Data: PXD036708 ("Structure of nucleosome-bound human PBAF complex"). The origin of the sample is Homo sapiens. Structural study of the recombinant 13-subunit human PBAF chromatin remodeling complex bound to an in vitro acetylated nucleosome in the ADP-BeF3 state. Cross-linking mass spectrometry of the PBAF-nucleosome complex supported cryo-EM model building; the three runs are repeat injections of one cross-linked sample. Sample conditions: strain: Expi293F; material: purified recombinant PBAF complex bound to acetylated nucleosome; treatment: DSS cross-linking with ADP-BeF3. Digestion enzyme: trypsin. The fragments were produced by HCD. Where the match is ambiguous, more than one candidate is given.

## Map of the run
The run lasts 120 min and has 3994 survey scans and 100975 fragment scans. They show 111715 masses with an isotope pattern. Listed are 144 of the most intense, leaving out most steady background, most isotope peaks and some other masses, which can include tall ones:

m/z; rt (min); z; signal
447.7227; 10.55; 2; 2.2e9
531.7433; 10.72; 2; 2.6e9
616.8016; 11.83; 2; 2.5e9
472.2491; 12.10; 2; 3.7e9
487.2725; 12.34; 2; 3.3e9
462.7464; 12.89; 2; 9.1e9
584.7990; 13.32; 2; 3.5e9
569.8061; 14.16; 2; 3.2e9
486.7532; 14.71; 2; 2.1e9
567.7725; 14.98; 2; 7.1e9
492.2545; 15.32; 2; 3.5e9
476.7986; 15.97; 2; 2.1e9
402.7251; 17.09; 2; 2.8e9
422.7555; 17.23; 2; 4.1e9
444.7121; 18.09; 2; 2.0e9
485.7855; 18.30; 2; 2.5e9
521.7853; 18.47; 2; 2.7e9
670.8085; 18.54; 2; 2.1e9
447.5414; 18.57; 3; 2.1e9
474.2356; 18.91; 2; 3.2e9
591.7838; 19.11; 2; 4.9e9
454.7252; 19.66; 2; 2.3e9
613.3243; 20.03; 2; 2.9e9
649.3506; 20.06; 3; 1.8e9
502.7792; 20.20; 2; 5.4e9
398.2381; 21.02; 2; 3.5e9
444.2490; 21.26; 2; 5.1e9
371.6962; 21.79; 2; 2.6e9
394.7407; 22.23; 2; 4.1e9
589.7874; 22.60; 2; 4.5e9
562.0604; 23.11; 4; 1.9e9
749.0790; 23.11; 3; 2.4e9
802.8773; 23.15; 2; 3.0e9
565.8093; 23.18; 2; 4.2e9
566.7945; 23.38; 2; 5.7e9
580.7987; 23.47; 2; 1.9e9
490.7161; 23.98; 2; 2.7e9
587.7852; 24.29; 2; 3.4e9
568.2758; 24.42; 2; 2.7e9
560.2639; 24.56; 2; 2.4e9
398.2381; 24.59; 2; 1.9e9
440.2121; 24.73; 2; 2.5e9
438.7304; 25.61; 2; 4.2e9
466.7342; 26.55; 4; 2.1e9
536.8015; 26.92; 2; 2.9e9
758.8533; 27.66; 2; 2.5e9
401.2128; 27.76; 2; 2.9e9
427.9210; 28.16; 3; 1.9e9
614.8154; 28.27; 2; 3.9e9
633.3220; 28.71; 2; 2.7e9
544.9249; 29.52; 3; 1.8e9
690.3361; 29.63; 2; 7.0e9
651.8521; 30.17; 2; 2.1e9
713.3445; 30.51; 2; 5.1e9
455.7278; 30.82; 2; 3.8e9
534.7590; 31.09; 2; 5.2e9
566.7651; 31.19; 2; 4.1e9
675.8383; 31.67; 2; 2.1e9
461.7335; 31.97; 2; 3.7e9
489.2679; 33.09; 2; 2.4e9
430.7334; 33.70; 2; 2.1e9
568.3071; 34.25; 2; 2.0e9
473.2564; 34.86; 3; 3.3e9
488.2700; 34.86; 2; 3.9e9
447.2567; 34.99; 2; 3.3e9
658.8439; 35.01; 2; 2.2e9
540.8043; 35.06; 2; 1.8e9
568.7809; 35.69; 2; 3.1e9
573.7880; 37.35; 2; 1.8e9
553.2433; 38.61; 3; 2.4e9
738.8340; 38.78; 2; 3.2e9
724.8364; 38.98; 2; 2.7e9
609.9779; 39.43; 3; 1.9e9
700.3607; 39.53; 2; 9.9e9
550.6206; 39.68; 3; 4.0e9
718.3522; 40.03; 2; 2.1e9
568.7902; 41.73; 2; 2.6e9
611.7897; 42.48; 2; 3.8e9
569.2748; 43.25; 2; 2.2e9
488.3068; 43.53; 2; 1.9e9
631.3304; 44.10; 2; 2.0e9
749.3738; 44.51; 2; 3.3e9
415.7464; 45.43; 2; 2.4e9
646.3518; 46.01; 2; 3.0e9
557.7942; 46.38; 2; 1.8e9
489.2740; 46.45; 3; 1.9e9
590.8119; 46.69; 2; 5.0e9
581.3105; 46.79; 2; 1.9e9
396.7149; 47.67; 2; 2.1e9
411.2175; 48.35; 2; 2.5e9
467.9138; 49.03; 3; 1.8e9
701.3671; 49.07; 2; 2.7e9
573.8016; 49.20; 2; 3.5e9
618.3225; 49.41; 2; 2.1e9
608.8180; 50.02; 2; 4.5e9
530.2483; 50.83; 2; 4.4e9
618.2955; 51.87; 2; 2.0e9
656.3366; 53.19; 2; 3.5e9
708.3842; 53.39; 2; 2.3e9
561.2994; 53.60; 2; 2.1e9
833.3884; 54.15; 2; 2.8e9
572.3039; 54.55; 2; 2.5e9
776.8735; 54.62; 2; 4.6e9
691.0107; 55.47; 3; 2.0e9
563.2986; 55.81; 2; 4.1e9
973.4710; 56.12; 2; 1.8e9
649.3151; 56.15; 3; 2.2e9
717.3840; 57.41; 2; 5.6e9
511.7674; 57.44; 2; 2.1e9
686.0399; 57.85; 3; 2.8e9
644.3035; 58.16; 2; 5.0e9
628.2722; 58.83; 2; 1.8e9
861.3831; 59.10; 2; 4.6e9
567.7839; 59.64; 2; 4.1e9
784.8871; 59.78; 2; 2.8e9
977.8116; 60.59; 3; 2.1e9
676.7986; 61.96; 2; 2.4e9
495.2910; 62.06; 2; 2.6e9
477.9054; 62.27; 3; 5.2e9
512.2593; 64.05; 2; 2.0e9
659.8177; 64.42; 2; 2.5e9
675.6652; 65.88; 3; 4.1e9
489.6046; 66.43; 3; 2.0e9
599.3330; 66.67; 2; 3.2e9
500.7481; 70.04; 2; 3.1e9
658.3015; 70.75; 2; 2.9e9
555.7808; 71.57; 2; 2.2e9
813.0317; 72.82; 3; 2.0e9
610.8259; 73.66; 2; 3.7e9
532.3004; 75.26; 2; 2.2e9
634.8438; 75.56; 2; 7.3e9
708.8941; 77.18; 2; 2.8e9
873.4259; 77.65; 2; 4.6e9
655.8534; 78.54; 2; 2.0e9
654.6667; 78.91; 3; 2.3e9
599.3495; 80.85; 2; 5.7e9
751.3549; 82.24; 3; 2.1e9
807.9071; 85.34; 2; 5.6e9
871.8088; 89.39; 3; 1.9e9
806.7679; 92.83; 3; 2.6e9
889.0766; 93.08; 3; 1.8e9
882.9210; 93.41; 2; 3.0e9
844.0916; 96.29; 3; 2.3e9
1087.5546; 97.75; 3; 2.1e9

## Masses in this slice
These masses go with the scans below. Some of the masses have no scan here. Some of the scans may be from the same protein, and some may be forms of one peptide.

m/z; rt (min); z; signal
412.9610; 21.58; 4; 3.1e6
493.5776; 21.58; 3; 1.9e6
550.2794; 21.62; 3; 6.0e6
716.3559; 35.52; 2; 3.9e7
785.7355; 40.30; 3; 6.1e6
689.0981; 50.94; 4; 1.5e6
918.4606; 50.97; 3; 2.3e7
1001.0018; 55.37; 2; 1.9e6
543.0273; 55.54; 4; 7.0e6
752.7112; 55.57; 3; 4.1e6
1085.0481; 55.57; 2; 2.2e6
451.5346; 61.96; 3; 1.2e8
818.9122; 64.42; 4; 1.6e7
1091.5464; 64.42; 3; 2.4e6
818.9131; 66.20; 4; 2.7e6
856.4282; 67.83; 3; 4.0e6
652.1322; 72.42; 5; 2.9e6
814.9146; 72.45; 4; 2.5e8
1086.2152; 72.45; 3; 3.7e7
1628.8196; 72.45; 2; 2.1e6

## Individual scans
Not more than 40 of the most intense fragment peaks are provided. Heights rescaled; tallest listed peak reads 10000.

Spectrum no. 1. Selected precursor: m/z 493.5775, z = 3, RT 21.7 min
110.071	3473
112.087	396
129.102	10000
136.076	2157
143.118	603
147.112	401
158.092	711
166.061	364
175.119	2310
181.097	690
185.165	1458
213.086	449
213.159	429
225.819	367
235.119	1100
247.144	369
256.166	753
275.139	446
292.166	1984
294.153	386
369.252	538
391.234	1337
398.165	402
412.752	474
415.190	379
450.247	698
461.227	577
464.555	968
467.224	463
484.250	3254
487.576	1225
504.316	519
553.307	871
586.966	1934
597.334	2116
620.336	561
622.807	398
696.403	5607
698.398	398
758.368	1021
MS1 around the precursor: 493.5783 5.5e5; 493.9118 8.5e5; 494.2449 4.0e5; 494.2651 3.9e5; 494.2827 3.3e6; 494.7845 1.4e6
First choice: PHGSQTIGNHFQR, likely, 70% / something unlisted, long shot, 30%
Source protein: AT-rich interactive domain-containing protein 2 (ARID2, Q68CP9), if the peptide is right
Peak labels:
y(1) +R 175.119
y(3) +FQ 450.247
y(4)++ +H 294.153
y(6) +GN 758.368
y(11)++ 622.807
y(12)+++ +H 461.227
b(2) +PH 235.119
y(1)-NH3 158.092
parent-H2O+++ 487.576
imm H 110.071
imm R-NH3 112.087

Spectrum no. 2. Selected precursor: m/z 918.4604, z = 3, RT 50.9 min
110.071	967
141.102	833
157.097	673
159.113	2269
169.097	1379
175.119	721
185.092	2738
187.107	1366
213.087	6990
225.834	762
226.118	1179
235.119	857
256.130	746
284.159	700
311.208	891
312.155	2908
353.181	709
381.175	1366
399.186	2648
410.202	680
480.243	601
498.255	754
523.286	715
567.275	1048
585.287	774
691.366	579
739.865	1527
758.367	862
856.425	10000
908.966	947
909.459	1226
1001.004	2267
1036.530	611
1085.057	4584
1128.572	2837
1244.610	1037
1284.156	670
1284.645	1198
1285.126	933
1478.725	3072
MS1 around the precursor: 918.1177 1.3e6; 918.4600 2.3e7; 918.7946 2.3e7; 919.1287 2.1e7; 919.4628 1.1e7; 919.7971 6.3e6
First choice: SVPDVSPAPSPAGIPHGSQTIGNHFQR, very likely, 90%
Source protein: AT-rich interactive domain-containing protein 2 (ARID2, Q68CP9)
Peak labels:
y(1) +R 175.119
y(6) 758.367
y(11) 1244.610
y(13) +PH 1478.725
y(13)++ 739.865
y(17)++ 908.966
y(19)++ +PS 1001.004
y(20)++ +A 1036.530
y(21)++ +P 1085.057
y(22)++ +S 1128.572
y(25)+++ +PDV 856.425
b(2) +SV 187.107
b(3) +P 284.159
b(4) +D 399.186
b(5) +V 498.255
b(6) +S 585.287
b(2)-H2O 169.097
b(4)-H2O 381.175
b(5)-H2O 480.243
b(6)-H2O 567.275
a(2) 159.113
internal SP-CO 157.097
internal SP 185.092
internal PD 213.087
internal PAG 226.118
internal PH 235.119
internal SPA 256.130
internal VPD 312.155
internal SPAP 353.181
internal PSPAG 410.202
internal PSPAGI 523.286
imm H 110.071

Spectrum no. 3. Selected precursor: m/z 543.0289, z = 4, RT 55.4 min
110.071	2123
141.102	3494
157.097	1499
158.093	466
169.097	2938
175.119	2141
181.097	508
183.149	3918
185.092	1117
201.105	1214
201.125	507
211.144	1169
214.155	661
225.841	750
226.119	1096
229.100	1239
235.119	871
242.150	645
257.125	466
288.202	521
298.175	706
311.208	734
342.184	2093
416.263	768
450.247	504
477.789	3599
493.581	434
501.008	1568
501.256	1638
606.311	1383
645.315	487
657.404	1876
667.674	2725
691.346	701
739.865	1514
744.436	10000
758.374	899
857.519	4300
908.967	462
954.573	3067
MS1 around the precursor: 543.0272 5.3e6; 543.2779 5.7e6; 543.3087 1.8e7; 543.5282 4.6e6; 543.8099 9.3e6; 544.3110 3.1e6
Relative to scan 2, the neutral mass is about 584.27 Da lighter. Shared peaks include scan 2's y(1), y(6), y(13)++ and y(17)++.
First choice: PAPSPAGIPHGSQTIGNHFQR, very likely, 85% / something unlisted, long shot, 15%
Source protein: AT-rich interactive domain-containing protein 2 (ARID2, Q68CP9)
Peak labels:
y(1) +R 175.119
y(3) +FQ 450.247
y(6) +GNH 758.374
y(12)++ 691.346
y(13)++ +P 739.865
y(13)+++ 493.581
y(17)++ 908.967
y(17)+++ 606.311
y(19)+++ +PS 667.674
y(19)++++ 501.008
b(2) +PA 169.097
y(1)-NH3 158.093
a(2) 141.102
internal PAG 226.119
internal AGI 242.150
imm H 110.071
y(19)++++ M+1 501.256

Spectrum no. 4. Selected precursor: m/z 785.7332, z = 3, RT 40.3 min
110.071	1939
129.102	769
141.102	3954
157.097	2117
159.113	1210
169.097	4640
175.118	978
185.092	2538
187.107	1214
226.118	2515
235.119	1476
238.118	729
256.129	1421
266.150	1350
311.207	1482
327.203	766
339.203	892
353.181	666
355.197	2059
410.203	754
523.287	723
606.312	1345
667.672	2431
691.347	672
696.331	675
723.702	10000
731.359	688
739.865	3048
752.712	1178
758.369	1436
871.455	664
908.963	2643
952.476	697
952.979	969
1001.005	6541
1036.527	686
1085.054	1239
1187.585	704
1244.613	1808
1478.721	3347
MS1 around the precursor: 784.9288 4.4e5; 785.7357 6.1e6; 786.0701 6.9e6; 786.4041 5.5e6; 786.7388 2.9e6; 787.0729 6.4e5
Against scan 3, this peptide measures about 186.09 Da heavier. Recurring here: scan 3's y(1), y(6), y(13)++ and y(17)++. Shifted by that mass: that scan's b(2) to 355.197 (b(4) here).
First choice: VSPAPSPAGIPHGSQTIGNHFQR, near certain, 99%
Source protein: AT-rich interactive domain-containing protein 2 (ARID2, Q68CP9)
Peak labels:
y(1) +R 175.118
y(6) 758.369
y(7) +I 871.455
y(10) +SQT 1187.585
y(11) +G 1244.613
y(13) +PH 1478.721
y(13)++ 739.865
y(17)++ 908.963
y(18)++ +S 952.476
y(19)++ +P 1001.005
y(20)++ +A 1036.527
y(20)+++ 691.347
y(21)++ +P 1085.054
y(21)+++ 723.702
y(22)+++ +S 752.712
b(2) +VS 187.107
b(4) +PA 355.197
y(13)-NH3++ 731.359
b(2)-H2O 169.097
b(3)-H2O 266.150
a(2) 159.113
a(4) 327.203
internal SP-CO 157.097
internal SP 185.092
internal PAG 226.118
internal PH 235.119
internal SPA-H2O 238.118
internal SPA 256.129
internal PAGI 339.203
internal SPAP 353.181
internal PSPAG 410.203
internal PSPAGI 523.287
imm H 110.071
y(18)++ M+1 952.979

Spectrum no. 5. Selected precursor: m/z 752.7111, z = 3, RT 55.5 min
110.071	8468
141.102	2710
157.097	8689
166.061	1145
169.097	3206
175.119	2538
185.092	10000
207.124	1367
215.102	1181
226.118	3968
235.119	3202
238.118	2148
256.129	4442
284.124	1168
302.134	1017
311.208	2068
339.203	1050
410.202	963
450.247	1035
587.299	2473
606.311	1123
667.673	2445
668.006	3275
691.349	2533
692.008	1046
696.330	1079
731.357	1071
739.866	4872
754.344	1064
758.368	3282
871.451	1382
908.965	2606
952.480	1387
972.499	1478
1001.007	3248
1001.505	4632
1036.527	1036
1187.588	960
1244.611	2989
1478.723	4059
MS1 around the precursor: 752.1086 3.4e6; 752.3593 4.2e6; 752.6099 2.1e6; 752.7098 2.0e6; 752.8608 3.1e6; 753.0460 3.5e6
Relative to scan 3, this peptide measures about 87.02 Da heavier. Recurring here: that scan's y(1), y(3), y(6), y(13)++, y(17)++ and y(19)+++. Moved by the same mass: scan 3's b(2) to 256.129 (b(3) here).
First choice: SPAPSPAGIPHGSQTIGNHFQR, near certain, 99%
Source protein: AT-rich interactive domain-containing protein 2 (ARID2, Q68CP9)
Peak labels:
y(1) +R 175.119
y(3) +FQ 450.247
y(4) +H 587.299
y(6) +GN 758.368
y(7) +I 871.451
y(8) +T 972.499
y(10) +SQ 1187.588
y(11) +G 1244.611
y(13) +PH 1478.723
y(13)++ 739.866
y(17)++ 908.965
y(18)++ +S 952.480
y(19)++ +P 1001.007
y(19)+++ 667.673
y(20)++ +A 1036.527
y(20)+++ 691.349
b(2) +SP 185.092
b(3) +A 256.129
y(13)-NH3++ 731.357
b(3)-H2O 238.118
a(2) 157.097
internal PA-CO 141.102
internal PA 169.097
internal PH-CO 207.124
internal PAG 226.118
internal PH 235.119
internal PAGI 339.203
internal PSPAG 410.202
imm H 110.071
y(19)+++ M+1 668.006
y(19)++ M+1 1001.505

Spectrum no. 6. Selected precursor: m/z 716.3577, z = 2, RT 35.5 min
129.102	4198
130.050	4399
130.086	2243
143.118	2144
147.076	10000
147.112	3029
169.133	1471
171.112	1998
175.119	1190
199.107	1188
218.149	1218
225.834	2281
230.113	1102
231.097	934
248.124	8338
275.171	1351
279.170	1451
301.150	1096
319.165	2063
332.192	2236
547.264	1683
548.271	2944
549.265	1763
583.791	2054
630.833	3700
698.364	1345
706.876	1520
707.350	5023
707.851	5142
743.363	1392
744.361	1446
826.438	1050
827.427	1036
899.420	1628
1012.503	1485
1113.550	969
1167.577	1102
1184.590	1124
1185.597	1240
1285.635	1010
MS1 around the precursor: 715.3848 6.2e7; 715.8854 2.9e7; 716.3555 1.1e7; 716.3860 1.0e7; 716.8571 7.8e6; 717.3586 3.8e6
First choice: TPVANQSSNLTATQ, very likely, 90%
Source protein: AT-rich interactive domain-containing protein 2 (ARID2, Q68CP9)
Peak labels:
y(1) +Q 147.076
y(2) +T 248.124
b(2) +TP 199.107
b(9) 899.420
b(10) +L 1012.503
b(11) +T 1113.550
b(12) +A 1184.590
b(13) +T 1285.635
y(1)-NH3 130.050
y(2)-H2O 230.113
y(2)-NH3 231.097
y(3)-H2O 301.150
a(2) 171.112
parent-H2O++ 707.350
parent-H2O++ M+1 707.851
b(12) M+1 1185.597

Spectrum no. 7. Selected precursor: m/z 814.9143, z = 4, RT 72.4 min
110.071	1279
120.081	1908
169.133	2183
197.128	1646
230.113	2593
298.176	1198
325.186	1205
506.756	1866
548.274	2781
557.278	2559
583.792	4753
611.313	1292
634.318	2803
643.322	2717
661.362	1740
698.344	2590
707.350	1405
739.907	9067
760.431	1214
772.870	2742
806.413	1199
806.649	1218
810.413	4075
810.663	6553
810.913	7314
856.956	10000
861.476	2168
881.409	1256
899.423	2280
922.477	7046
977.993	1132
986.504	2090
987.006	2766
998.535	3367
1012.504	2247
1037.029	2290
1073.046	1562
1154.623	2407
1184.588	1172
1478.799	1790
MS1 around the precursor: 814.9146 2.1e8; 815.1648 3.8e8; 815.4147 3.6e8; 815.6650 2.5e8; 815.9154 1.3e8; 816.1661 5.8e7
Compared with scan 6, the neutral mass is about 1824.93 Da heavier. The peaks in common include that scan's b(9), b(10) and b(12).
First choice: TPVANQSSNLTATQMSFPVQGVHTVAQTVSR, very likely, 85% / PTVANQSSNLTATQMSFPVQGVHTVAQTVSR, long shot, 10%
The order of two neighbouring residues is in doubt.
Source protein: AT-rich interactive domain-containing protein 2 (ARID2, Q68CP9)
Peak labels under the best match:
y(6) 661.362
y(7) +V 760.431
y(8) +T 861.476
y(9) +H 998.535
y(11) +GV 1154.623
y(14) +PVQ 1478.799
y(14)++ 739.907
y(16)++ +SF 856.956
y(17)++ +M 922.477
y(18)++ +Q 986.504
y(19)++ +T 1037.029
b(3) +TPV 298.176
b(6) +ANQ 611.313
b(7) +S 698.344
b(9) +SN 899.423
b(10) +L 1012.504
b(12) +TA 1184.588
y(18)-NH3++ 977.993
b(9)-H2O 881.409
parent-H2O++++ 810.413
parent-NH3++++ 810.663
internal PV-CO 169.133
internal PV 197.128
internal TQ 230.113
internal PVQ 325.186
imm H 110.071
imm F 120.081
parent-NH3++++ M+1 810.913
y(18)++ M+1 987.006

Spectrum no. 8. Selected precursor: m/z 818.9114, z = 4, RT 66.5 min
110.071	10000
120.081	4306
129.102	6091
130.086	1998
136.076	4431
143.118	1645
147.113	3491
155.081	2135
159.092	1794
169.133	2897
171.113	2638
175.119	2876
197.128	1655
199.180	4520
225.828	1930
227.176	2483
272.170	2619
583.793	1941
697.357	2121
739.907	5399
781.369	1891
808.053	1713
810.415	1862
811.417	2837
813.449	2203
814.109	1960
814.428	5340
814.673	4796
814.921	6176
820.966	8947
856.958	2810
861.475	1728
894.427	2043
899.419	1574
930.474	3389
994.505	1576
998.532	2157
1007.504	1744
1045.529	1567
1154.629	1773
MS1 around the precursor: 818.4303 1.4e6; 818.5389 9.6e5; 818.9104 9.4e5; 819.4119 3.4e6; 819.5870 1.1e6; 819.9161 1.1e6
Compared with scan 7, this peptide measures about 15.99 Da heavier. The peaks in common include scan 7's b(9), y(8), y(9), y(11), y(14)++ and y(16)++. Shifted by that mass, divided by the ion's charge: scan 7's y(17)++ to 930.474, y(18)++ to 994.505.
First choice: TPVANQSSNLTATQM(+15.99)SFPVQGVHTVAQTVSR, very likely, 90%
Source protein: AT-rich interactive domain-containing protein 2 (ARID2, Q68CP9)
Peak labels:
y(1) +R 175.119
y(8) 861.475
y(9) +H 998.532
y(11) +GV 1154.629
y(14)++ +PVQ 739.907
y(15)++ +F 813.449
y(16)++ +S 856.958
y(17)++ +M(+15.99) 930.474
y(18)++ +Q 994.505
b(9) 899.419
a(2) 171.113
imm H 110.071
imm F 120.081

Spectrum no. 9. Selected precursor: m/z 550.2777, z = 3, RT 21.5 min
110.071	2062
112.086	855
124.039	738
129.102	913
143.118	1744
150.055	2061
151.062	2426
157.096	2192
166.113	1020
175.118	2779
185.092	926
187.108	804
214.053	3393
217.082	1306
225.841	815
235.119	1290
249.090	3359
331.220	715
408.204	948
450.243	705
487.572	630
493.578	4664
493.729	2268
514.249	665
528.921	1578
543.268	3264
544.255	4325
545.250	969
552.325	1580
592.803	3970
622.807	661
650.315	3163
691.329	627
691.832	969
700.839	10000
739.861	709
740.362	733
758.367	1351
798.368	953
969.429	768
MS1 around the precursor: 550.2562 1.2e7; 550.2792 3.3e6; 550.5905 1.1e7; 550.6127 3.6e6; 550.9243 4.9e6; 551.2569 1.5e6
Against scan 3, the neutral mass is about 520.28 Da lighter. Shared peaks include scan 3's y(1), y(3), y(6), y(13)++ and y(13)+++.
First choice: GIPHGSQTIGNHFQR, very likely, 90%
Source protein: AT-rich interactive domain-containing protein 2 (ARID2, Q68CP9)
Peak labels:
y(1) +R 175.118
y(3) +FQ 450.243
y(6) +GNH 758.367
y(11)++ 622.807
y(12)++ +H 691.329
y(13)++ +P 739.861
y(13)+++ 493.578
a(2) 143.118
imm H 110.071
imm R-NH3 112.086
y(12)++ M+1 691.832
y(13)++ M+1 740.362

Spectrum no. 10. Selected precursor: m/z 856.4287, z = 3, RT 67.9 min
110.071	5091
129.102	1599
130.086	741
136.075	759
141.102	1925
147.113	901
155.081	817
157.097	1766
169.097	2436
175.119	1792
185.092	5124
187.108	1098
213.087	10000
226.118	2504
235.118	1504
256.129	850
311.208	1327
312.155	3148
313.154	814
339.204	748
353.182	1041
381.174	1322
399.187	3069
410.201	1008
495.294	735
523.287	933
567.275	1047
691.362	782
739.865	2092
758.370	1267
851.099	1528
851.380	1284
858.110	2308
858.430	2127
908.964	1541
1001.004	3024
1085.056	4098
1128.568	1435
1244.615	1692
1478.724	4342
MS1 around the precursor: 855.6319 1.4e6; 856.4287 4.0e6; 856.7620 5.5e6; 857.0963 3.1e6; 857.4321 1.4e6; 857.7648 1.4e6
Compared with scan 2, this peptide measures about 186.10 Da lighter. The peaks in common include scan 2's y(6), y(11), y(13), y(13)++, y(17)++, y(19)++, y(21)++ and y(22)++. Shifted by that mass: that scan's b(4) to 213.087 (b(2) here), b(5) to 312.155 (b(3) here), b(6) to 399.187 (b(4) here).
First choice: PDVSPAPSPAGIPHGSQTIGNHFQR, very likely, 90%
Source protein: AT-rich interactive domain-containing protein 2 (ARID2, Q68CP9)
Peak labels:
y(1) +R 175.119
y(6) 758.370
y(11) 1244.615
y(13) +PH 1478.724
y(13)++ 739.865
y(17)++ 908.964
y(19)++ +PS 1001.004
y(21)++ +PA 1085.056
y(22)++ +S 1128.568
b(2) +PD 213.087
b(3) +V 312.155
b(4) +S 399.187
b(6) +PA 567.275
b(4)-H2O 381.174
a(2) 185.092
internal PA-CO 141.102
internal PA 169.097
internal VS 187.108
internal PAG 226.118
internal PH 235.118
internal SPA 256.129
internal PAGI 339.204
internal SPAP 353.182
internal PSPAG 410.201
internal PSPAGI 523.287
imm H 110.071

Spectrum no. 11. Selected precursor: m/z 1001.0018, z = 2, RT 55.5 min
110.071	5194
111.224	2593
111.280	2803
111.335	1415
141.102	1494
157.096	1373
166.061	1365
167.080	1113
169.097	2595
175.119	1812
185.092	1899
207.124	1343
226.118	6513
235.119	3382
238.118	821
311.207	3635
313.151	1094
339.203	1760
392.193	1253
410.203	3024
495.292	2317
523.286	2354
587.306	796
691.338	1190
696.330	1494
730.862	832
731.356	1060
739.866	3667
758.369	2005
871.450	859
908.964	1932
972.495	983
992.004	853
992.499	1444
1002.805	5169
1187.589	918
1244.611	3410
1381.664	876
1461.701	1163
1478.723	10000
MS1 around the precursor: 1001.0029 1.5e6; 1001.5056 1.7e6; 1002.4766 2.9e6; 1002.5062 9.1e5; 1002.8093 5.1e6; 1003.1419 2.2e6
Against scan 3, this peptide measures about 168.10 Da lighter. Recurring here: scan 3's y(1), y(6), y(12)++, y(13)++ and y(17)++.
First choice: PSPAGIPHGSQTIGNHFQR, near certain, 99%
Source protein: AT-rich interactive domain-containing protein 2 (ARID2, Q68CP9)
Peak labels:
y(1) +R 175.119
y(4) +HFQ 587.306
y(6) +GN 758.369
y(7) +I 871.450
y(8) +T 972.495
y(10) +SQ 1187.589
y(11) +G 1244.611
y(12) +H 1381.664
y(12)++ 691.338
y(13) +P 1478.723
y(13)++ 739.866
y(17)++ 908.964
b(2) +PS 185.092
b(5) +PAG 410.203
b(6) +I 523.286
y(13)-NH3 1461.701
y(13)-H2O++ 730.862
y(13)-NH3++ 731.356
b(2)-H2O 167.080
b(5)-H2O 392.193
a(2) 157.096
a(6) 495.292
parent-H2O++ 992.004
parent-NH3++ 992.499
internal PA-CO 141.102
internal PA 169.097
internal PH-CO 207.124
internal PAG 226.118
internal PH 235.119
internal SPAG 313.151
internal PAGI 339.203
imm H 110.071

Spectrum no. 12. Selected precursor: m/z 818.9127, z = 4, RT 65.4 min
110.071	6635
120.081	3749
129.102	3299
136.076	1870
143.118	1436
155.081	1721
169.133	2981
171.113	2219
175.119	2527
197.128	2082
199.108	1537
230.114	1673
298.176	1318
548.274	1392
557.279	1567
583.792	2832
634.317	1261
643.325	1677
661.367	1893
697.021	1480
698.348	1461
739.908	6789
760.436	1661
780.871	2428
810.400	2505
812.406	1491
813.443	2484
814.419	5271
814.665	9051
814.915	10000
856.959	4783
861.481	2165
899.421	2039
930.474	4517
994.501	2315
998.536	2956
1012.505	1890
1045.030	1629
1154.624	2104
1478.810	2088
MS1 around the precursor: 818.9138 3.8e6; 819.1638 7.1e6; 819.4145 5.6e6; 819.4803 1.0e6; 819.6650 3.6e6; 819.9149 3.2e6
Same precursor as scan 8. The peaks in common include scan 8's y(8), y(9), y(11), y(14)++, y(15)++, y(16)++, y(17)++ and y(18)++.
First choice: TPVANQSSNLTATQM(+15.99)SFPVQGVHTVAQTVSR, near certain, 98%
Source protein: AT-rich interactive domain-containing protein 2 (ARID2, Q68CP9)
Peak labels:
y(1) +R 175.119
y(6) 661.367
y(7) +V 760.436
y(8) +T 861.481
y(9) +H 998.536
y(11) +GV 1154.624
y(14) +PVQ 1478.810
y(14)++ 739.908
y(15)++ +F 813.443
y(16)++ +S 856.959
y(17)++ +M(+15.99) 930.474
y(18)++ +Q 994.501
y(19)++ +T 1045.030
y(19)+++ 697.021
b(2) +TP 199.108
b(3) +V 298.176
b(7) 698.348
b(9) +SN 899.421
b(10) +L 1012.505
a(2) 171.113
parent-H2O++++ 814.419
parent-NH3++++ 814.665
internal PV-CO 169.133
internal PV 197.128
internal TQ 230.114
imm H 110.071
imm F 120.081
parent-NH3++++ M+1 814.915

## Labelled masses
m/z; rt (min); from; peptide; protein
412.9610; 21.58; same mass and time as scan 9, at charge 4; GIPHGSQTIGNHFQR; ARID2
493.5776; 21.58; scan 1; PHGSQTIGNHFQR (uncertain); ARID2, if the peptide is right
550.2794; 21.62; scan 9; GIPHGSQTIGNHFQR; ARID2
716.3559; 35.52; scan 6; TPVANQSSNLTATQ; ARID2
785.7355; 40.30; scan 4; VSPAPSPAGIPHGSQTIGNHFQR; ARID2
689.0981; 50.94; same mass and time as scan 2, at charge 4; SVPDVSPAPSPAGIPHGSQTIGNHFQR; ARID2
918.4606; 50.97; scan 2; SVPDVSPAPSPAGIPHGSQTIGNHFQR; ARID2
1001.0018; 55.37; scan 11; PSPAGIPHGSQTIGNHFQR; ARID2
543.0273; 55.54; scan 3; PAPSPAGIPHGSQTIGNHFQR; ARID2
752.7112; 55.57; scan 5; SPAPSPAGIPHGSQTIGNHFQR; ARID2
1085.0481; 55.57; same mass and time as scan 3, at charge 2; PAPSPAGIPHGSQTIGNHFQR; ARID2
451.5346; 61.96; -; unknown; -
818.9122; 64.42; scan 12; TPVANQSSNLTATQM(+15.99)SFPVQGVHTVAQTVSR; ARID2
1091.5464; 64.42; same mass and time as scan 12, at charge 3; TPVANQSSNLTATQM(+15.99)SFPVQGVHTVAQTVSR; ARID2
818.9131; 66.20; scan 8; TPVANQSSNLTATQM(+15.99)SFPVQGVHTVAQTVSR; ARID2
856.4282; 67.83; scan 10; PDVSPAPSPAGIPHGSQTIGNHFQR; ARID2
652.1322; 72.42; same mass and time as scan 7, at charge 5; TPVANQSSNLTATQMSFPVQGVHTVAQTVSR; ARID2
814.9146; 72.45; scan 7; TPVANQSSNLTATQMSFPVQGVHTVAQTVSR; ARID2
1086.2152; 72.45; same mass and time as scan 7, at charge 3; TPVANQSSNLTATQMSFPVQGVHTVAQTVSR; ARID2
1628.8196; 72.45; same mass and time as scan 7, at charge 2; TPVANQSSNLTATQMSFPVQGVHTVAQTVSR; ARID2

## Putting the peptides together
- Scans 2, 3, 4, 5, 6, 7, 8, 9, 10, 11 and 12: 9 peptides of AT-rich interactive domain-containing protein 2 (ARID2, Q68CP9). These scans cover residues 626-683 of its 1835 residues. Scan 1 may belong here too.